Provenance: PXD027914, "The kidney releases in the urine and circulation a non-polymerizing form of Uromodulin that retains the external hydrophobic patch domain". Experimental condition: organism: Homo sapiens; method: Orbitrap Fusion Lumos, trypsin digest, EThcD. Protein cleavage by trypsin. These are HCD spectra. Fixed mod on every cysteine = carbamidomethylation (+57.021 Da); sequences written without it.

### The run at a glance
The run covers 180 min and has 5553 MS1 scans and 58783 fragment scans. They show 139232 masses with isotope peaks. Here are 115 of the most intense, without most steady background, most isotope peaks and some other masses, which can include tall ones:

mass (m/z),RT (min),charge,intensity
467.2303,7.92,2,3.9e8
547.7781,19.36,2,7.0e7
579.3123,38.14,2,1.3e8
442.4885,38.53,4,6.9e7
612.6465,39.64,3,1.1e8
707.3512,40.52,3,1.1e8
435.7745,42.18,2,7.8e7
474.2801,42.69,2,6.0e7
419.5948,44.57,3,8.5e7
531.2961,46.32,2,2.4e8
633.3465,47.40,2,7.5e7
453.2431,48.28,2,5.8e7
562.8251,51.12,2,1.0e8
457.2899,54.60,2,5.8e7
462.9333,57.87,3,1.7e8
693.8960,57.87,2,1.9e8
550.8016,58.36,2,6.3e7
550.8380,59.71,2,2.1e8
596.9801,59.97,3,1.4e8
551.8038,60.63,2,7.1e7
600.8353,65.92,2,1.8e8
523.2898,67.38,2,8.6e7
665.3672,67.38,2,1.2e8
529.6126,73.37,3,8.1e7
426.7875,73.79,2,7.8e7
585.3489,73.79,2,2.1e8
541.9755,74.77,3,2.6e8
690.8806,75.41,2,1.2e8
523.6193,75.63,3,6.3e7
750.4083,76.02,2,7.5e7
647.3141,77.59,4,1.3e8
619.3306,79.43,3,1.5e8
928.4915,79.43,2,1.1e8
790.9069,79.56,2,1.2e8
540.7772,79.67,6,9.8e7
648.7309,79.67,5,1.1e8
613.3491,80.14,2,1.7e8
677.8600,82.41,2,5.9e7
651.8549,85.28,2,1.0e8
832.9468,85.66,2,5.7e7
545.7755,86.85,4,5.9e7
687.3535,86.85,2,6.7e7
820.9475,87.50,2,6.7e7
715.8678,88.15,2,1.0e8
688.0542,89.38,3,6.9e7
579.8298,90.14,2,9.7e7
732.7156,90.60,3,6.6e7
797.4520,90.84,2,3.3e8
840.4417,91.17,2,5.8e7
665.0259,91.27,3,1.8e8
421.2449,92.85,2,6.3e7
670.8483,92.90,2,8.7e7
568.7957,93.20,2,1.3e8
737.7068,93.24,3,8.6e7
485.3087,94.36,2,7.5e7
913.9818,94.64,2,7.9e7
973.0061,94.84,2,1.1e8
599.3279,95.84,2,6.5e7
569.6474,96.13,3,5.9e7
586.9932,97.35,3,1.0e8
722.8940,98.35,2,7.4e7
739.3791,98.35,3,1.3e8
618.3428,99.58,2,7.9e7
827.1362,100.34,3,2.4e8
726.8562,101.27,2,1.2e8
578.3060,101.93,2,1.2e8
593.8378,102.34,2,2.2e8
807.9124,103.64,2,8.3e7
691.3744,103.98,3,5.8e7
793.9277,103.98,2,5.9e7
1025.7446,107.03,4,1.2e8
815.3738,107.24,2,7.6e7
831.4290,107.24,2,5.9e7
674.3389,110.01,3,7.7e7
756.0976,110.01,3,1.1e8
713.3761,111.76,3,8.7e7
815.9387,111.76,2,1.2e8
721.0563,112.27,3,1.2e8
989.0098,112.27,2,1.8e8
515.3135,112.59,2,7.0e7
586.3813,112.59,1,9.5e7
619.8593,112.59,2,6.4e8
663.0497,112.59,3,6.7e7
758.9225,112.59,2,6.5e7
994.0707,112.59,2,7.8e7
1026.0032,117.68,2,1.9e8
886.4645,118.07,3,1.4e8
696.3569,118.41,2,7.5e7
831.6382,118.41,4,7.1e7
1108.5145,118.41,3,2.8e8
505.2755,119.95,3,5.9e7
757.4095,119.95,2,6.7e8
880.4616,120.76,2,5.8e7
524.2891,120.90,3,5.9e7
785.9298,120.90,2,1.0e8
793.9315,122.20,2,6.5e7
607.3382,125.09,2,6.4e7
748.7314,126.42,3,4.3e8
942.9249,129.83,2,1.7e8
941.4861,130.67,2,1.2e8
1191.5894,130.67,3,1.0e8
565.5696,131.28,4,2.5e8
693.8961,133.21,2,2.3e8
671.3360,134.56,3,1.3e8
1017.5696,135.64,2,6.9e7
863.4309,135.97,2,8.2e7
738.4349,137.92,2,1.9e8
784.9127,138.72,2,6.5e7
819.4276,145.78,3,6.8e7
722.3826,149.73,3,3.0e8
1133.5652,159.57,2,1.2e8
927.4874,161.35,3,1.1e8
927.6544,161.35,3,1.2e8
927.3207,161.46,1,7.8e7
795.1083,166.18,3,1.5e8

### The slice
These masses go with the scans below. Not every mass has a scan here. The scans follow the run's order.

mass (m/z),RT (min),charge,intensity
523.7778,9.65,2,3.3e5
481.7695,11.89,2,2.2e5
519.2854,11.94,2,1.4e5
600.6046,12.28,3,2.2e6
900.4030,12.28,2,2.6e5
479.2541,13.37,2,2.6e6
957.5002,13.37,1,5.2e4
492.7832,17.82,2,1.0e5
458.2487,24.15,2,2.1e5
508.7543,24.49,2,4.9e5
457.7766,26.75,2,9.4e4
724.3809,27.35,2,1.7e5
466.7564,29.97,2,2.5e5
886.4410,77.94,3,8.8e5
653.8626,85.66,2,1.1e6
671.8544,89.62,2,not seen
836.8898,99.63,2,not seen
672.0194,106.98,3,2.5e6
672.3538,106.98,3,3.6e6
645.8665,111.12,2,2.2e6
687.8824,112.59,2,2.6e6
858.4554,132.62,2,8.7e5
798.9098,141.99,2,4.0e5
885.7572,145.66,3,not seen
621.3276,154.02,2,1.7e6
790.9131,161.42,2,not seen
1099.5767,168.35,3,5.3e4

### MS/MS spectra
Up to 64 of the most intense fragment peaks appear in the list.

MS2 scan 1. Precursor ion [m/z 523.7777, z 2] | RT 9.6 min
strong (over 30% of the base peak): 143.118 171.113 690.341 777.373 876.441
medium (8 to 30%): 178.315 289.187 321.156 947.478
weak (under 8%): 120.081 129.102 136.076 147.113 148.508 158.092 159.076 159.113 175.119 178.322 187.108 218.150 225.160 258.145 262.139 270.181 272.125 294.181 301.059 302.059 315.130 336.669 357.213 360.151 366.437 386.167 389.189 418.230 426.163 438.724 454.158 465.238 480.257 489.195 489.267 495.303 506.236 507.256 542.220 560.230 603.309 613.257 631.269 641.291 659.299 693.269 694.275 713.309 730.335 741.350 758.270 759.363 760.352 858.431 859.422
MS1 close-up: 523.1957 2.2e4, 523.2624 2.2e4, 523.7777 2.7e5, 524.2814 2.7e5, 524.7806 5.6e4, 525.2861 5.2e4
Peak labels:
147.113: y1 +K
218.150: y2 +A
289.187: y3 +A
418.230: y4 +E
489.267: y5 +A
603.309: y6 +N
690.341: y7 +S
777.373: y8 +S
389.189: y8++
876.441: y9 +V
438.724: y9++
947.478: y10 +A
171.113: b2 +VA
270.181: b3 +V
357.213: b4 +S
129.102: y1-H2O
336.669: y7-H2O++
759.363: y8-H2O
760.352: y8-NH3
858.431: y9-H2O
859.422: y9-NH3
465.238: y10-H2O++
143.118: a2
159.113: int(VS-CO)
187.108: int(VS)
258.145: int(AVS)
272.125: int(AEA)
315.130: int(NAE)
360.151: int(SSNA)
386.167: int(NAEA)
Sequence: VAVSSNAEAAK
Probability correct: 99%

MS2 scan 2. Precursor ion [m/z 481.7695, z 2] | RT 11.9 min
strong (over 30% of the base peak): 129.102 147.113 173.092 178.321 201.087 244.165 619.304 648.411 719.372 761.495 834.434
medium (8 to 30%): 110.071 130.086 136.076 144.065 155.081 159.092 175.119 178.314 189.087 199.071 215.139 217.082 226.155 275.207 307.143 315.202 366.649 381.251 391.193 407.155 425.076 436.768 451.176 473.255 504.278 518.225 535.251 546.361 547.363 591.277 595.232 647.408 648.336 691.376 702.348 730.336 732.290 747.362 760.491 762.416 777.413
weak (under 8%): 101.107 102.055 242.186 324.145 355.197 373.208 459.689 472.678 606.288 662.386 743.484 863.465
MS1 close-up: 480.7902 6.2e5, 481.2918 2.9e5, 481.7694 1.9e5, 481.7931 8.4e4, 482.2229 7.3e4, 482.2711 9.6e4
Peak labels: no assignments
Sequence: unknown

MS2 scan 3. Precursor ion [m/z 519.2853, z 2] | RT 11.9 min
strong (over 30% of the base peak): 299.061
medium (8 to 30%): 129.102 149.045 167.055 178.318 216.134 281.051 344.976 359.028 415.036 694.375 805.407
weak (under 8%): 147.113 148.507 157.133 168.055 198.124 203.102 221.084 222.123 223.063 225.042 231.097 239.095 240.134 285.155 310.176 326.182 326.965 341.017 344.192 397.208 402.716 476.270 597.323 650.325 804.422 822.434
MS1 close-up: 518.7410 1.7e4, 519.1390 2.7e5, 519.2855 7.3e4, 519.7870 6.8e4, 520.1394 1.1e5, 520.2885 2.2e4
Peak labels:
147.113: y1 +K
310.176: y2 +Y
397.208: y3 +S
597.323: y5 +SL
694.375: y6 +P
822.434: y7 +Q
216.134: b2 +SK
344.192: b3 +Q
129.102: y1-H2O
804.422: y7-H2O
805.407: y7-NH3
402.716: y7-H2O++
198.124: b2-H2O
326.182: b3-H2O
Sequence: SKQPSLSYK
Probability correct: 99%

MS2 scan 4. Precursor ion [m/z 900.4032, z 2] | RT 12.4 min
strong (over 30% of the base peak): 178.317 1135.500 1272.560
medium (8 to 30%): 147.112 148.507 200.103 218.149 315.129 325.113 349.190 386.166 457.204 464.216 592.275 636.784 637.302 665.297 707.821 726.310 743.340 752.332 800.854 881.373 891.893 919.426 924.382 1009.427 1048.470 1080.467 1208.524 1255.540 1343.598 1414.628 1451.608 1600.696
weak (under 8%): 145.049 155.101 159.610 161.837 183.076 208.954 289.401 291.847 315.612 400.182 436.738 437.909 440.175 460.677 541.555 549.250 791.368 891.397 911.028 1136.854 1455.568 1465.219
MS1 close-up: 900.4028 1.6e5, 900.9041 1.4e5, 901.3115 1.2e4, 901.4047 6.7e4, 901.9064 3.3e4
Peak labels:
147.112: y1 +K
218.149: y2 +A
349.190: y3 +M
464.216: y4 +D
592.275: y5 +Q
791.368: y7 +AQ
919.426: y8 +Q
1048.470: y9 +E
1135.500: y10 +S
1272.560: y11 +H
636.784: y11++
1343.598: y12 +A
1414.628: y13 +A
707.821: y13++
743.340: y14++ +A
1600.696: y15 +D
800.854: y15++
200.103: b2 +AQ
315.129: b3 +D
386.166: b4 +A
457.204: b5 +A
665.297: b7 +AH
752.332: b8 +S
881.373: b9 +E
1009.427: b10 +Q
1080.467: b11 +A
1208.524: b12 +Q
1451.608: b14 +QD
726.310: b14++
1255.540: y11-NH3
183.076: b2-NH3
440.175: b5-NH3
637.302: a7
891.397: parent-H2O++
891.893: parent-NH3++
Sequence: AQDAAAHSEQAQQDMAK
Probability correct: 99%

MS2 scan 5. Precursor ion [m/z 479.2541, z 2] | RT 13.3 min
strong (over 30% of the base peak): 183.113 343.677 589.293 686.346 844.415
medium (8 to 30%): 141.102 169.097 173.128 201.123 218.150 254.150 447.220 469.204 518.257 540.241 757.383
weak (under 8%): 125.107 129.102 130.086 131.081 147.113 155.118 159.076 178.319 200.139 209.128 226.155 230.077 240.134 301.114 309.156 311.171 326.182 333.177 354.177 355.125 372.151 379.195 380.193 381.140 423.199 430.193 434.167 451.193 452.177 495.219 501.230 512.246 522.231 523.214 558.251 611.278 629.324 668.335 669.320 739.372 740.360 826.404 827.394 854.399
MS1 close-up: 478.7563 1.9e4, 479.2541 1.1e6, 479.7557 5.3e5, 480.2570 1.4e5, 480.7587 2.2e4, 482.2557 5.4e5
Peak labels:
147.113: y1 +K
218.150: y2 +A
333.177: y3 +D
447.220: y4 +N
518.257: y5 +A
589.293: y6 +A
686.346: y7 +P
343.677: y7++
757.383: y8 +A
379.195: y8++
844.415: y9 +S
201.123: b2 +LS
740.360: b8
129.102: y1-H2O
130.086: y1-NH3
200.139: y2-H2O
430.193: y4-NH3
501.230: y5-NH3
668.335: y7-H2O
669.320: y7-NH3
739.372: y8-H2O
826.404: y9-H2O
827.394: y9-NH3
183.113: b2-H2O
254.150: b3-H2O
173.128: a2
131.081: int(SA-CO)
141.102: int(AP-CO)
159.076: int(SA)
169.097: int(AP)
230.077: int(ND)
240.134: int(APA)
301.114: int(AND)
311.171: int(APAA)
354.177: int(PAAN)
372.151: int(AAND)
469.204: int(PAAND)
540.241: int(PAANDA)
Sequence: LSAPAANDAK
Probability correct: 99%

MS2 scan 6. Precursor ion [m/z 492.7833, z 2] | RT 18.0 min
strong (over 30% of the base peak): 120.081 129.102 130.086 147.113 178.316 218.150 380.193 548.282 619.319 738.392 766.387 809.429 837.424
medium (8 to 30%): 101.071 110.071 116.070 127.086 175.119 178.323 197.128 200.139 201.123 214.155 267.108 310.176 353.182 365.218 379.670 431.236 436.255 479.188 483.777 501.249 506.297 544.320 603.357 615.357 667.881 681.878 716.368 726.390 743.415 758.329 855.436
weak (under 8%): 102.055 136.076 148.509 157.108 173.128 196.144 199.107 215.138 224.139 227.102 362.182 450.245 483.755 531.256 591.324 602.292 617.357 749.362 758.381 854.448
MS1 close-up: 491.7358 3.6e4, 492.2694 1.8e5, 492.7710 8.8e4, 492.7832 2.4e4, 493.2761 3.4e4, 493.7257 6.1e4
Peak labels:
175.119: y1 +R
431.236: y3 +QQ
544.320: y4 +L
615.357: y5 +A
743.415: y6 +Q
157.108: y1-H2O
726.390: y6-NH3
224.139: b2-H2O
353.182: b3-NH3
101.071: a1
214.155: a2
483.777: parent-H2O++
Sequence: QLQALQQR
Probability correct: 90%
Probable co-eluting peptide: RYVEAFAK, 2+, precursor 492.27. Ions: y1 147.113, y2 218.150, y3 365.218, y4 436.255, b4 548.282, b5 619.319, b6 766.387, b7 837.424

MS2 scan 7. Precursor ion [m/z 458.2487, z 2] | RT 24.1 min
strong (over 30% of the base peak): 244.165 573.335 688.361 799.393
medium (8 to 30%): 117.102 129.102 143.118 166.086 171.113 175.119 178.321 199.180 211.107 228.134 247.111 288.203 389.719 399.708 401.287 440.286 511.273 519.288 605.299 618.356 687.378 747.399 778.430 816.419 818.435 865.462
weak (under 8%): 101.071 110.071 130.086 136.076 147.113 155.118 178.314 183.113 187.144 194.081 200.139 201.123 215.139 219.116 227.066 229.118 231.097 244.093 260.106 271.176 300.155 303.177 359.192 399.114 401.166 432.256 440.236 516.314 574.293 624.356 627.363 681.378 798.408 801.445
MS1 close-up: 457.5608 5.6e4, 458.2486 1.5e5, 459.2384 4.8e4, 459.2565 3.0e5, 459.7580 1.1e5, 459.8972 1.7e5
Peak labels:
175.119: y1 +R
288.203: y2 +I
401.287: y3 +I
516.314: y4 +D
573.335: y5 +G
688.361: y6 +D
816.419: y7 +Q
228.134: b2 +VQ
271.176: y2-NH3
798.408: y7-H2O
799.393: y7-NH3
399.708: y7-H2O++
211.107: b2-NH3
200.139: a2
201.123: int(DI-CO)
229.118: int(DI)
244.093: int(QD)
401.166: int(DGDI)
101.071: Q immonium
Sequence: VQDGDIIR
Probability correct: 99%

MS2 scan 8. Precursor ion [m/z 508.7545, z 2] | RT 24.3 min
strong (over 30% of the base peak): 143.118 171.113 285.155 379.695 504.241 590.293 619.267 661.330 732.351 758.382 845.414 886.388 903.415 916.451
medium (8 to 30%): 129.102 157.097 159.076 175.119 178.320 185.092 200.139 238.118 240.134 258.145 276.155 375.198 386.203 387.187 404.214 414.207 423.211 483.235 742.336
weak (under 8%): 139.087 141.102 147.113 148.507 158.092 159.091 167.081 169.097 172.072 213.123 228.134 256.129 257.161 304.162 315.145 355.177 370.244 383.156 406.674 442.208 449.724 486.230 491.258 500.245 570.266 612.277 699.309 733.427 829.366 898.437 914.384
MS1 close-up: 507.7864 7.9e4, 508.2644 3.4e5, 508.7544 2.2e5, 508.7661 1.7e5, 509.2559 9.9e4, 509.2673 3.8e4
Peak labels:
175.119: y1 +R
304.162: y2 +E
375.198: y3 +A
504.241: y4 +E
619.267: y5 +D
732.351: y6 +L
903.415: y8 +GN
171.113: b2 +LG
285.155: b3 +N
158.092: y1-NH3
486.230: y4-H2O
829.366: y7-NH3
886.388: y8-NH3
143.118: a2
257.161: a3
500.245: parent-NH3++
172.072: int(GN)
200.139: int(NL-CO)
228.134: int(NL)
Sequence: LGNLDEAER
Probability correct: 99%
Probable co-eluting peptide: VASPAWQEK, 2+, precursor 508.26. Ions: y1 147.113, b3 258.145, y2 276.155, y3 404.214, y4 590.293, y5 661.330, y6 758.382, y7 845.414, y8 916.451

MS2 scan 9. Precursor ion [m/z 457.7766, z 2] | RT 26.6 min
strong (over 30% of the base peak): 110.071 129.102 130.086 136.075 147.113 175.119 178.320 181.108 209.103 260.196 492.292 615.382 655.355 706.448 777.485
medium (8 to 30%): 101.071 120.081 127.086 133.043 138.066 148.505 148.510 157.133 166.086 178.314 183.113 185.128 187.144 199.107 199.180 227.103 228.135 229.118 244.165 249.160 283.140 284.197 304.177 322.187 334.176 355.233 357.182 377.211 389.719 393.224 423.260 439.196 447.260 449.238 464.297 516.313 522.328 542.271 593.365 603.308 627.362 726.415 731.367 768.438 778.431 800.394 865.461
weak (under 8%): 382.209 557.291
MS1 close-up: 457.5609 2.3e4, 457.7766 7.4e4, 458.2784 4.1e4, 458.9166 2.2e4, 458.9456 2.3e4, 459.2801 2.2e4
Peak labels:
147.113: y1 +K
260.196: y2 +L
423.260: y3 +Y
522.328: y4 +V
593.365: y5 +A
706.448: y6 +I
777.485: y7 +A
209.103: b2 +HA
322.187: b3 +I
393.224: b4 +A
492.292: b5 +V
655.355: b6 +Y
768.438: b7 +L
129.102: y1-H2O
130.086: y1-NH3
304.177: b3-H2O
181.108: a2
464.297: a5
627.362: a6
157.133: int(AI-CO)
185.128: int(AI)
284.197: int(IAV)
334.176: int(AVY)
355.233: int(AIAV)
447.260: int(IAVY)
110.071: H immonium
136.075: Y immonium
Sequence: HAIAVYLK
Probability correct: 99%

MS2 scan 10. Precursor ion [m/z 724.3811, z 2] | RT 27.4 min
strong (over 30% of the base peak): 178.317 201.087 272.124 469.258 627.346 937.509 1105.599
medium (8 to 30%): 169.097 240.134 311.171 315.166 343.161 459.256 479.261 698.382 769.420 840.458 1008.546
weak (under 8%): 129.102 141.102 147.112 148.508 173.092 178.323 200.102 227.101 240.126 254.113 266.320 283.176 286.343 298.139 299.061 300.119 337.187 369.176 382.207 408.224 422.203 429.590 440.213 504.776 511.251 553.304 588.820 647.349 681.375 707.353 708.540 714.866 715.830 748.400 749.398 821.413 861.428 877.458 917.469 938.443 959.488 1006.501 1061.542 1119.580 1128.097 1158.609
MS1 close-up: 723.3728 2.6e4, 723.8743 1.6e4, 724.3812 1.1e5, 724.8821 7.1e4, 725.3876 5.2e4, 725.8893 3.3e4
Peak labels:
147.112: y1 +K
459.256: y5
627.346: y7 +PA
698.382: y8 +A
769.420: y9 +A
840.458: y10 +A
937.509: y11 +P
469.258: y11++
1008.546: y12 +A
504.776: y12++
1105.599: y13 +P
553.304: y13++
588.820: y14++ +A
201.087: b2 +AE
272.124: b3 +A
343.161: b4 +A
440.213: b5 +P
511.251: b6 +A
821.413: b10
129.102: y1-H2O
254.113: b3-H2O
422.203: b5-H2O
173.092: a2
315.166: a4
141.102: int(AP-CO)
169.097: int(AP)
240.134: int(AAP)
311.171: int(AAPA)
337.187: int(APAP)
369.176: int(EAAP)
408.224: int(PAPAA)
479.261: int(PAPAAA)
Sequence: AEAAPAPAAAPAPSGAK
Probability correct: 99%

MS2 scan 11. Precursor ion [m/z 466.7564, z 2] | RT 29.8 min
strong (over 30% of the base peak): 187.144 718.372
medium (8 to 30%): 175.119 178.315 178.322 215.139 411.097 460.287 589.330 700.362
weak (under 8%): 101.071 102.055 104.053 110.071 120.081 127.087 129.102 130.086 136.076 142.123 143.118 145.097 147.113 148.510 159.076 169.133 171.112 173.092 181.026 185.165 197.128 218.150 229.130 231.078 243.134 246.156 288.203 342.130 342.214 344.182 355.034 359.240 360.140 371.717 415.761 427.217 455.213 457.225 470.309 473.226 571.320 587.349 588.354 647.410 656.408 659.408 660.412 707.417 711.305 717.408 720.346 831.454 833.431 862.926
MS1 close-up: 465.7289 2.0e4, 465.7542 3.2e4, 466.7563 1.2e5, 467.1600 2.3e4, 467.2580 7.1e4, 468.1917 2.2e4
Peak labels:
175.119: y1 +R
246.156: y2 +A
359.240: y3 +L
460.287: y4 +T
589.330: y5 +E
718.372: y6 +E
831.454: y7 +I
215.139: b2 +TI
344.182: b3 +E
473.226: b4 +E
229.130: y2-NH3
342.214: y3-NH3
571.320: y5-H2O
700.362: y6-H2O
197.128: b2-H2O
455.213: b4-H2O
187.144: a2
243.134: int(IE)
342.130: int(EET-H2O)
360.140: int(EET)
102.055: E immonium
Sequence: TIEETLAR
Probability correct: 99%

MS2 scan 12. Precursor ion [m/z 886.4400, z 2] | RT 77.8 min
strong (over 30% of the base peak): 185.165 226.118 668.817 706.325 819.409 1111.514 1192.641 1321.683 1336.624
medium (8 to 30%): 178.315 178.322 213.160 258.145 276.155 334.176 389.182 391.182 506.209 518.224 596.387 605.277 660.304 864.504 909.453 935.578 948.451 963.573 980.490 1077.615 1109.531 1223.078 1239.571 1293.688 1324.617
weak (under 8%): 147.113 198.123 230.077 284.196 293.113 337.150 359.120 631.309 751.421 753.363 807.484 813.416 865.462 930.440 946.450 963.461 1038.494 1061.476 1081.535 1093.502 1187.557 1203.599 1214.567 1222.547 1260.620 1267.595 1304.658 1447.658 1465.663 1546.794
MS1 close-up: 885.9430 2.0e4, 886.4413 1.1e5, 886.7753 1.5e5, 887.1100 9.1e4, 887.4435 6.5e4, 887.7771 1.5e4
Peak labels:
147.113: y1 +K
1267.595: y12
1324.617: y13 +G
334.176: b3 +VAY
1203.599: y12-CH4SO
1260.620: y13-CH4SO
Sequence: VAYLGPEGTFTQAAAM[Oxidation]K with an M+1 precursor
Probability correct: 25%
Other candidates: another sequence or form (75%)

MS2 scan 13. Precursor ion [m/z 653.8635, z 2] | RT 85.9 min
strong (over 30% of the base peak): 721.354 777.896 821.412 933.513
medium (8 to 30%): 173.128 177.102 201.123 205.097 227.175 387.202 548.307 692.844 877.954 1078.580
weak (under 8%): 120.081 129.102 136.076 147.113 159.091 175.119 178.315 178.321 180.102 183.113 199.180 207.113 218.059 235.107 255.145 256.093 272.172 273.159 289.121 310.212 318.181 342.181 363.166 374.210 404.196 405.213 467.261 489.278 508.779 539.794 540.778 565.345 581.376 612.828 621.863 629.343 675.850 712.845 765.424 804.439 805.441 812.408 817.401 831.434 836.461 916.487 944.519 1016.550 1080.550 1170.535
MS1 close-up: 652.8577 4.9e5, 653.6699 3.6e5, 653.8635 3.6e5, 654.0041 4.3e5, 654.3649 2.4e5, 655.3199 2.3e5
Peak labels:
175.119: y1 +R
489.278: y4 +NLS
765.424: y6 +LY
836.461: y7 +A
933.513: y8 +P
467.261: y8++
1080.550: y9 +M[Oxidation]
540.778: y9++
227.175: b2 +LL
374.210: b3 +M[Oxidation]
916.487: y8-NH3
1016.550: y9-CH4SO
508.779: y9-CH4SO++
310.212: b3-CH4SO
199.180: a2
621.863: parent-CH4SO++
136.076: Y immonium
Sequence: LLM[Oxidation]PALYNLSR
Probability correct: 99%

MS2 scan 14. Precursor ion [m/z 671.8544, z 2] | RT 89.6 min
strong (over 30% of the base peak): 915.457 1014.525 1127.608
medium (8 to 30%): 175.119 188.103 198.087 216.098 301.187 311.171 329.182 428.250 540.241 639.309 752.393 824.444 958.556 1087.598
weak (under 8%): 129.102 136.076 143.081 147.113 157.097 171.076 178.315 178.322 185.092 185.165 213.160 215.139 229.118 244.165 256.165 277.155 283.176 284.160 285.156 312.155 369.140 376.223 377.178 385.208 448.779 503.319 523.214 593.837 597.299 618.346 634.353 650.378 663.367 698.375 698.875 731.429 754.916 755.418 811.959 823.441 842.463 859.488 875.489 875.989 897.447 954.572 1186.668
Peak labels:
175.119: y1 +R
377.178: y3 +SD
540.241: y4 +Y
639.309: y5 +V
752.393: y6 +L
915.457: y7 +Y
1014.525: y8 +V
1127.608: y9 +L
216.098: b2 +NT
329.182: b3 +L
428.250: b4 +V
523.214: y4-NH3
897.447: y7-H2O
198.087: b2-H2O
311.171: b3-H2O
312.155: b3-NH3
188.103: a2
301.187: a3
185.165: int(LV-CO)
213.160: int(LV)
215.139: int(TL)
277.155: int(YL)
376.223: int(LVY)
136.076: Y immonium
Sequence: NTLVYLVYSDR
Probability correct: 99%

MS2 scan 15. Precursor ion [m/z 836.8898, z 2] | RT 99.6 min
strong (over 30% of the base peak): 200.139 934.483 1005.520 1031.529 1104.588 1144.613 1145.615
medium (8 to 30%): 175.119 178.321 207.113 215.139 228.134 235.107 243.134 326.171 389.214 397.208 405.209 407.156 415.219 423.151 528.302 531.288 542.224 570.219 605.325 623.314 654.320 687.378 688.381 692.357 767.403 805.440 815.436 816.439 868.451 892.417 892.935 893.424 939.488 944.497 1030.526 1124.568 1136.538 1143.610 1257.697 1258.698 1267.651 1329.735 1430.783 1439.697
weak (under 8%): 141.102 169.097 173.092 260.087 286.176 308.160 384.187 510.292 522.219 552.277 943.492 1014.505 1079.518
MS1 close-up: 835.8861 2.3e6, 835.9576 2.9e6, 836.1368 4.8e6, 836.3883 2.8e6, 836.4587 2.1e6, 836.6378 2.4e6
Peak labels: no assignments
Sequence: none found
A peptide near this m/z would explain some peaks: FSGDYVAELSSLNGSK, 2+, precursor 837.41. Ions: b2 235.107, y4 405.209, b4 407.156, b5 570.219, y6 605.325, y7 692.357, y8 805.440, y9 934.483, y10 1005.520, y11 1104.588, y12 1267.651, y14 1439.697

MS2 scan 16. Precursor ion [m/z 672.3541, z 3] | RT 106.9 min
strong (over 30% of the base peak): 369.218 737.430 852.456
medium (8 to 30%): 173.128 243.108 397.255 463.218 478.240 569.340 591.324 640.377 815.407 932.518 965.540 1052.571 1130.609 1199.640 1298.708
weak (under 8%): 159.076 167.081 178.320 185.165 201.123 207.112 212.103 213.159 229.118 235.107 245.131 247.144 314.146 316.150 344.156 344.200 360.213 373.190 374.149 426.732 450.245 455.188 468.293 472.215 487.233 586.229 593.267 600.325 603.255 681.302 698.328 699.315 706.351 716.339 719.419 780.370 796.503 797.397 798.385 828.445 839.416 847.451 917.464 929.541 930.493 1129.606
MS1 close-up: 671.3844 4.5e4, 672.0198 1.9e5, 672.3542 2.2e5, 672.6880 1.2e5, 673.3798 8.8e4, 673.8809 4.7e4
Peak labels:
397.255: y3 +HLK
468.293: y4 +A
569.340: y5 +T
640.377: y6 +A
737.430: y7 +P
369.218: y7++
852.456: y8 +D
426.732: y8++
965.540: y9 +I
1052.571: y10 +S
1199.640: y11 +F
600.325: y11++
1298.708: y12 +V
159.076: b2 +GT
344.156: b4 +AN
472.215: b5 +Q
603.255: b6 +M
716.339: b7 +L
815.407: b8 +V
719.419: y7-H2O
360.213: y7-H2O++
591.324: y11-H2O++
212.103: b3-H2O
455.188: b5-NH3
586.229: b6-NH3
698.328: b7-H2O
699.315: b7-NH3
797.397: b8-H2O
798.385: b8-NH3
173.128: int(SI-CO)
185.165: int(LV-CO)
201.123: int(SI)
207.112: int(FS-CO)
213.159: int(LV)
229.118: int(ID)
235.107: int(FS)
243.108: int(NQ)
245.131: int(ML)
247.144: int(VF)
314.146: int(ANQ)
316.150: int(SID)
344.200: int(MLV)
373.190: int(QML)
374.149: int(NQM)
463.218: int(FSID)
478.240: int(PATAH)
487.233: int(NQML)
Sequence: GTANQMLVFSIDPATAHLK with an M+1 precursor
Probability correct: 99%

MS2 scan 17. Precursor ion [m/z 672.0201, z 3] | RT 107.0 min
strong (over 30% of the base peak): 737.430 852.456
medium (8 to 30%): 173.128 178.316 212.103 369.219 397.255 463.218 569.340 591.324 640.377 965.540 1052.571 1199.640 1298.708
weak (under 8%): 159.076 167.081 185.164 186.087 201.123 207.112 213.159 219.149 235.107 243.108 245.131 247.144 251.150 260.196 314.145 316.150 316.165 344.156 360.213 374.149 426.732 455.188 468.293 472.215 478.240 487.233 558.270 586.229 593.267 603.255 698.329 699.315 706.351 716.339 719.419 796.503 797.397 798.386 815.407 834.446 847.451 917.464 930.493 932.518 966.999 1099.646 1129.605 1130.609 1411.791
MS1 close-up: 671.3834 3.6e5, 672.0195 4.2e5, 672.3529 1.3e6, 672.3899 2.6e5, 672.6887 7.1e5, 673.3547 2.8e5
Peak labels:
260.196: y2 +LK
397.255: y3 +H
468.293: y4 +A
569.340: y5 +T
640.377: y6 +A
737.430: y7 +P
369.219: y7++
852.456: y8 +D
426.732: y8++
965.540: y9 +I
1052.571: y10 +S
1199.640: y11 +F
1298.708: y12 +V
1411.791: y13 +L
159.076: b2 +GT
344.156: b4 +AN
472.215: b5 +Q
603.255: b6 +M
716.339: b7 +L
815.407: b8 +V
719.419: y7-H2O
360.213: y7-H2O++
834.446: y8-H2O
591.324: y11-H2O++
212.103: b3-H2O
455.188: b5-NH3
586.229: b6-NH3
698.329: b7-H2O
699.315: b7-NH3
797.397: b8-H2O
798.386: b8-NH3
173.128: int(SI-CO)
185.164: int(LV-CO)
186.087: int(AN)
201.123: int(SI)
207.112: int(FS-CO)
213.159: int(LV)
219.149: int(VF-CO)
235.107: int(FS)
243.108: int(NQ)
245.131: int(ML)
247.144: int(VF)
251.150: int(HL)
314.145: int(ANQ)
316.150: int(SID)
374.149: int(NQM)
463.218: int(FSID)
478.240: int(PATAH)
487.233: int(NQML)
Sequence: GTANQMLVFSIDPATAHLK
Probability correct: 99%

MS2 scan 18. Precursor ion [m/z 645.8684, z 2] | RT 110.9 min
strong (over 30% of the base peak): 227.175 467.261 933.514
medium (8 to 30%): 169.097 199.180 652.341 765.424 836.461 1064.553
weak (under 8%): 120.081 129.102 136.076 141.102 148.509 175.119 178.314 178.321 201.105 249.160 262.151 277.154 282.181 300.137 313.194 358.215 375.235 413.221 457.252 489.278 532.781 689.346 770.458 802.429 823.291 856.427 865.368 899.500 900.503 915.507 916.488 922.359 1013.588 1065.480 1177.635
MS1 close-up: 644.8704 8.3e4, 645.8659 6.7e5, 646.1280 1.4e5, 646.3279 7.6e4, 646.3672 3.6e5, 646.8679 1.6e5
Against scan 13, the neutral mass is about 15.99 Da lighter. The peaks in common include scan 13's b2, y1, y4, y6, y7, y8 and y8++. Shifted by that mass, divided by the ion's charge: that scan's b3 to 358.215, y9 to 1064.553, y9++ to 532.781.
Peak labels:
175.119: y1 +R
262.151: y2 +S
375.235: y3 +L
489.278: y4 +N
652.341: y5 +Y
765.424: y6 +L
836.461: y7 +A
933.514: y8 +P
467.261: y8++
1064.553: y9 +M
532.781: y9++
1177.635: y10 +L
227.175: b2 +LL
358.215: b3 +M
916.488: b8
915.507: y8-H2O
199.180: a2
141.102: int(PA-CO)
169.097: int(PA)
249.160: int(LY-CO)
277.154: int(LY)
282.181: int(PAL)
300.137: int(MPA)
413.221: int(LMPA)
136.076: Y immonium
Sequence: LLMPALYNLSR
Probability correct: 99%

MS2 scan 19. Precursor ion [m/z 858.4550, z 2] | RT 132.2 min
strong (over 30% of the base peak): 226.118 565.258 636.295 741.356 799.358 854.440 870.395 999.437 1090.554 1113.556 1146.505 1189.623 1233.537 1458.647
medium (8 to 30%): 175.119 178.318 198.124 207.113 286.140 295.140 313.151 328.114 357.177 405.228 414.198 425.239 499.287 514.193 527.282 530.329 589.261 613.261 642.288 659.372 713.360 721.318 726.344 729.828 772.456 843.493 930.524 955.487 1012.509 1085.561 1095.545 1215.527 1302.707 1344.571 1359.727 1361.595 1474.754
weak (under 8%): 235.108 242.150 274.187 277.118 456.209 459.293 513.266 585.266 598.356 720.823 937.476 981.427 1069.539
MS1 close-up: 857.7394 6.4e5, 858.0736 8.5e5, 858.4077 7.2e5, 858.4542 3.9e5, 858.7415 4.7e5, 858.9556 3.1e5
Peak labels:
459.293: y4
530.329: y5 +A
659.372: y6 +E
772.456: y7 +L
843.493: y8 +A
930.524: y9 +S
1090.554: y10 +C
1189.623: y11 +V
1302.707: y12 +L
1359.727: y13 +G
1474.754: y14 +D
242.150: b3 +AGL
357.177: b4 +D
414.198: b5 +G
527.282: b6 +L
499.287: a6
286.140: int(GLD)
Sequence: AGLDGLVCSALEAQALK
Probability correct: 99%

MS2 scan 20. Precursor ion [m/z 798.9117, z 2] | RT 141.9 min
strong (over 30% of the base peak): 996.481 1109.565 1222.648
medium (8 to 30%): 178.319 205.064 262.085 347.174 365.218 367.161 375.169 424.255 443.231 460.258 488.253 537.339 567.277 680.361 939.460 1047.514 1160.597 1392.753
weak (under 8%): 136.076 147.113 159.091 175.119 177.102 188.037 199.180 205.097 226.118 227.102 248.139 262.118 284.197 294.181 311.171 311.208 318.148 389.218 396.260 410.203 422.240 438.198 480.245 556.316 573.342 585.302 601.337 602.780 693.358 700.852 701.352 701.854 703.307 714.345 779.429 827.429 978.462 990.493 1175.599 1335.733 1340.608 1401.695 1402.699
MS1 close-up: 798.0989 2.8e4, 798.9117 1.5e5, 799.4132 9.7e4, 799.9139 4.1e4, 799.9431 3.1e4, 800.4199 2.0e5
Peak labels:
147.113: y1 +K
294.181: y2 +F
365.218: y3 +A
480.245: y4 +D
567.277: y5 +S
680.361: y6 +L
779.429: y7 +V
939.460: y8 +C
996.481: y9 +G
1109.565: y10 +L
1222.648: y11 +L
1335.733: y12 +L
1392.753: y13 +G
205.064: b2 +GM[Oxidation]
262.085: b3 +G
375.169: b4 +L
488.253: b5 +L
601.337: b6 +L
978.462: y9-H2O
311.171: b4-CH4SO
424.255: b5-CH4SO
537.339: b6-CH4SO
347.174: a4
460.258: a5
573.342: a6
284.197: int(GLL)
318.148: int(M[Oxidation]GL)
Sequence: GM[Oxidation]GLLLGCVLSDAFK
Probability correct: 50%
Other candidates: GM[Oxidation]GLLIGCVLSDAFK (50%)
The sequence fits with Ile and with Leu.

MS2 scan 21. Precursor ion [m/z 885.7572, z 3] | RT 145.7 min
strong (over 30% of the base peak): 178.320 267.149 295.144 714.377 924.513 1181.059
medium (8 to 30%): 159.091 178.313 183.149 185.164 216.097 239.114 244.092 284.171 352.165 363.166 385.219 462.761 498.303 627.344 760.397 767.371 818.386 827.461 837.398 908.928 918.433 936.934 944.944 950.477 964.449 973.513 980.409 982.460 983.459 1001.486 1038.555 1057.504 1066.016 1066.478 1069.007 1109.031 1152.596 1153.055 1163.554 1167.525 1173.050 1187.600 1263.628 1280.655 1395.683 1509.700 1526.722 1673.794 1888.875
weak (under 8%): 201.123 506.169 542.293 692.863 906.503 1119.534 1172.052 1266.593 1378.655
Peak labels:
284.171: y2 +HK
385.219: y3 +T
498.303: y4 +I
627.344: y5 +E
714.377: y6 +S
827.461: y7 +L
924.513: y8 +P
462.761: y8++
1038.555: y9 +N
1152.596: y10 +N
1280.655: y11 +Q
1395.683: y12 +D
1526.722: y13 +M
1673.794: y14 +F
837.398: y14++
1888.875: y16 +SQ
944.944: y16++
1001.486: y17++ +L
1109.031: y19++ +SQ
1181.059: y21++ +GS
295.144: b2 +FF
352.165: b3 +G
767.371: b7
982.460: b9 +SQ
906.503: y8-H2O
1263.628: y11-NH3
1378.655: y12-NH3
1509.700: y13-NH3
1172.052: y21-H2O++
964.449: b9-H2O
267.149: a2
201.123: int(LS)
216.097: int(SQ)
239.114: int(TH)
244.092: int(DQ)
363.166: int(SQF)
Sequence: FFGSSQLSQFMDQNNPLSEITHK
Probability correct: 99%

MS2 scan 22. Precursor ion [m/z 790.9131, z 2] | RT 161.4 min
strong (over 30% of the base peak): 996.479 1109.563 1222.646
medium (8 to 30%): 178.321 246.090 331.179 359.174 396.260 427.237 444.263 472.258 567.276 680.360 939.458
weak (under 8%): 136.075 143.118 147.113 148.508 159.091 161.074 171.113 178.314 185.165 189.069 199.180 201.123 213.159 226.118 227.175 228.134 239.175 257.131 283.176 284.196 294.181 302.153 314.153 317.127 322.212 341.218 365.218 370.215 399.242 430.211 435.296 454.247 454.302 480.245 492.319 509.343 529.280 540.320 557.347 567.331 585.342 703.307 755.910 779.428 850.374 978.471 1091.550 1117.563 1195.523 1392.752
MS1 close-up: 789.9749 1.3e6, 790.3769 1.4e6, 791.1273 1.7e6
Peak labels:
147.113: y1 +K
294.181: y2 +F
365.218: y3 +A
480.245: y4 +D
567.276: y5 +S
680.360: y6 +L
779.428: y7 +V
939.458: y8 +C
996.479: y9 +G
1109.563: y10 +L
1222.646: y11 +L
1392.752: y13 +GL
189.069: b2 +GM
246.090: b3 +G
359.174: b4 +L
472.258: b5 +L
585.342: b6 +L
978.471: y9-H2O
1091.550: y10-H2O
454.247: b5-H2O
567.331: b6-H2O
161.074: a2
331.179: a4
444.263: a5
557.347: a6
143.118: int(GL-CO)
171.113: int(GL)
185.165: int(VL-CO)
199.180: int(LL-CO)
201.123: int(LS)
213.159: int(VL)
227.175: int(LL)
284.196: int(GLL)
302.153: int(MGL)
317.127: int(GCV)
430.211: int(LGCV)
Sequence: GMGLLLGCVLSDAFK
Probability correct: 50%
Other candidates: GMGLLIGCVLSDAFK (50%)
The sequence fits with Ile and with Leu.

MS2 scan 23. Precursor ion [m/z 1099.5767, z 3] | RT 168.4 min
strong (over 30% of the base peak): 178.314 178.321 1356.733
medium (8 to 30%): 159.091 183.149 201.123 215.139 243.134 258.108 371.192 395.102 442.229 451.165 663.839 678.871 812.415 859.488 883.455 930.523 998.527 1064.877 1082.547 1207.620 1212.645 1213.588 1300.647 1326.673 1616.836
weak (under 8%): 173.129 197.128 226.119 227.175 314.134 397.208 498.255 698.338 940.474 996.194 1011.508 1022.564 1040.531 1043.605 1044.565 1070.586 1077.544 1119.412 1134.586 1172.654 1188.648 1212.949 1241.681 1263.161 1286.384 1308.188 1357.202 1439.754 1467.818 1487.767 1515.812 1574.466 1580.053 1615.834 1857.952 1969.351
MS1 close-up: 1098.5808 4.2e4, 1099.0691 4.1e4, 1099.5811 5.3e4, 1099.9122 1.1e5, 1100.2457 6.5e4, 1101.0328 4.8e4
Peak labels:
859.488: y8
930.523: y9 +A
1043.605: y10 +L
1172.654: y11 +E
1356.733: y13 +PS
678.871: y13++
1615.834: y15 +CV
1857.952: y17 +LE
258.108: b3 +ADA
371.192: b4 +I
442.229: b5 +A
812.415: b8 +LEQ
883.455: b9 +A
940.474: b10 +G
1011.508: b11 +A
1082.547: b12 +A
1213.588: b13 +M
1326.673: b14 +I
1439.754: b15 +L
1241.681: y12-H2O
197.128: int(VP)
215.139: int(IT)
227.175: int(IL)
243.134: int(LE)
314.134: int(PSE)
498.255: int(PSELA)
1616.836: y15 isotope
Sequence: ADAIALEQAGAAMILLECVPSELAAEITQAVK
Probability correct: 99%

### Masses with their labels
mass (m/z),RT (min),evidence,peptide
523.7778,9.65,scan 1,VAVSSNAEAAK
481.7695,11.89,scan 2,unknown
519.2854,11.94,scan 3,SKQPSLSYK
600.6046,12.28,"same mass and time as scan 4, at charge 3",AQDAAAHSEQAQQDMAK
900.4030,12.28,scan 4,AQDAAAHSEQAQQDMAK
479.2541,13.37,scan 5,LSAPAANDAK
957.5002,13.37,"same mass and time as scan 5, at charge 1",LSAPAANDAK
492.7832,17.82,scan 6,QLQALQQR
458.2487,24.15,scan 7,VQDGDIIR
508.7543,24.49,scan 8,LGNLDEAER
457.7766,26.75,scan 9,HAIAVYLK
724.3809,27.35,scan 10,AEAAPAPAAAPAPSGAK
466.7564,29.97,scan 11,TIEETLAR
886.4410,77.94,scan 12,VAYLGPEGTFTQAAAM[Oxidation]K with an M+1 precursor (only a guess)
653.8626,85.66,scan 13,LLM[Oxidation]PALYNLSR
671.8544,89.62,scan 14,NTLVYLVYSDR
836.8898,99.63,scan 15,unknown
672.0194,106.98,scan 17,GTANQMLVFSIDPATAHLK
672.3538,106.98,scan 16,GTANQMLVFSIDPATAHLK with an M+1 precursor
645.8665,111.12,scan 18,LLMPALYNLSR
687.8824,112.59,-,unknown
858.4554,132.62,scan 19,AGLDGLVCSALEAQALK
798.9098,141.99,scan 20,GM[Oxidation]GLLLGCVLSDAFK (I or L uncertain)
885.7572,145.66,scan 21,FFGSSQLSQFMDQNNPLSEITHK
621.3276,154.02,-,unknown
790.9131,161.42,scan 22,GMGLLLGCVLSDAFK (I or L uncertain)
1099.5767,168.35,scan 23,ADAIALEQAGAAMILLECVPSELAAEITQAVK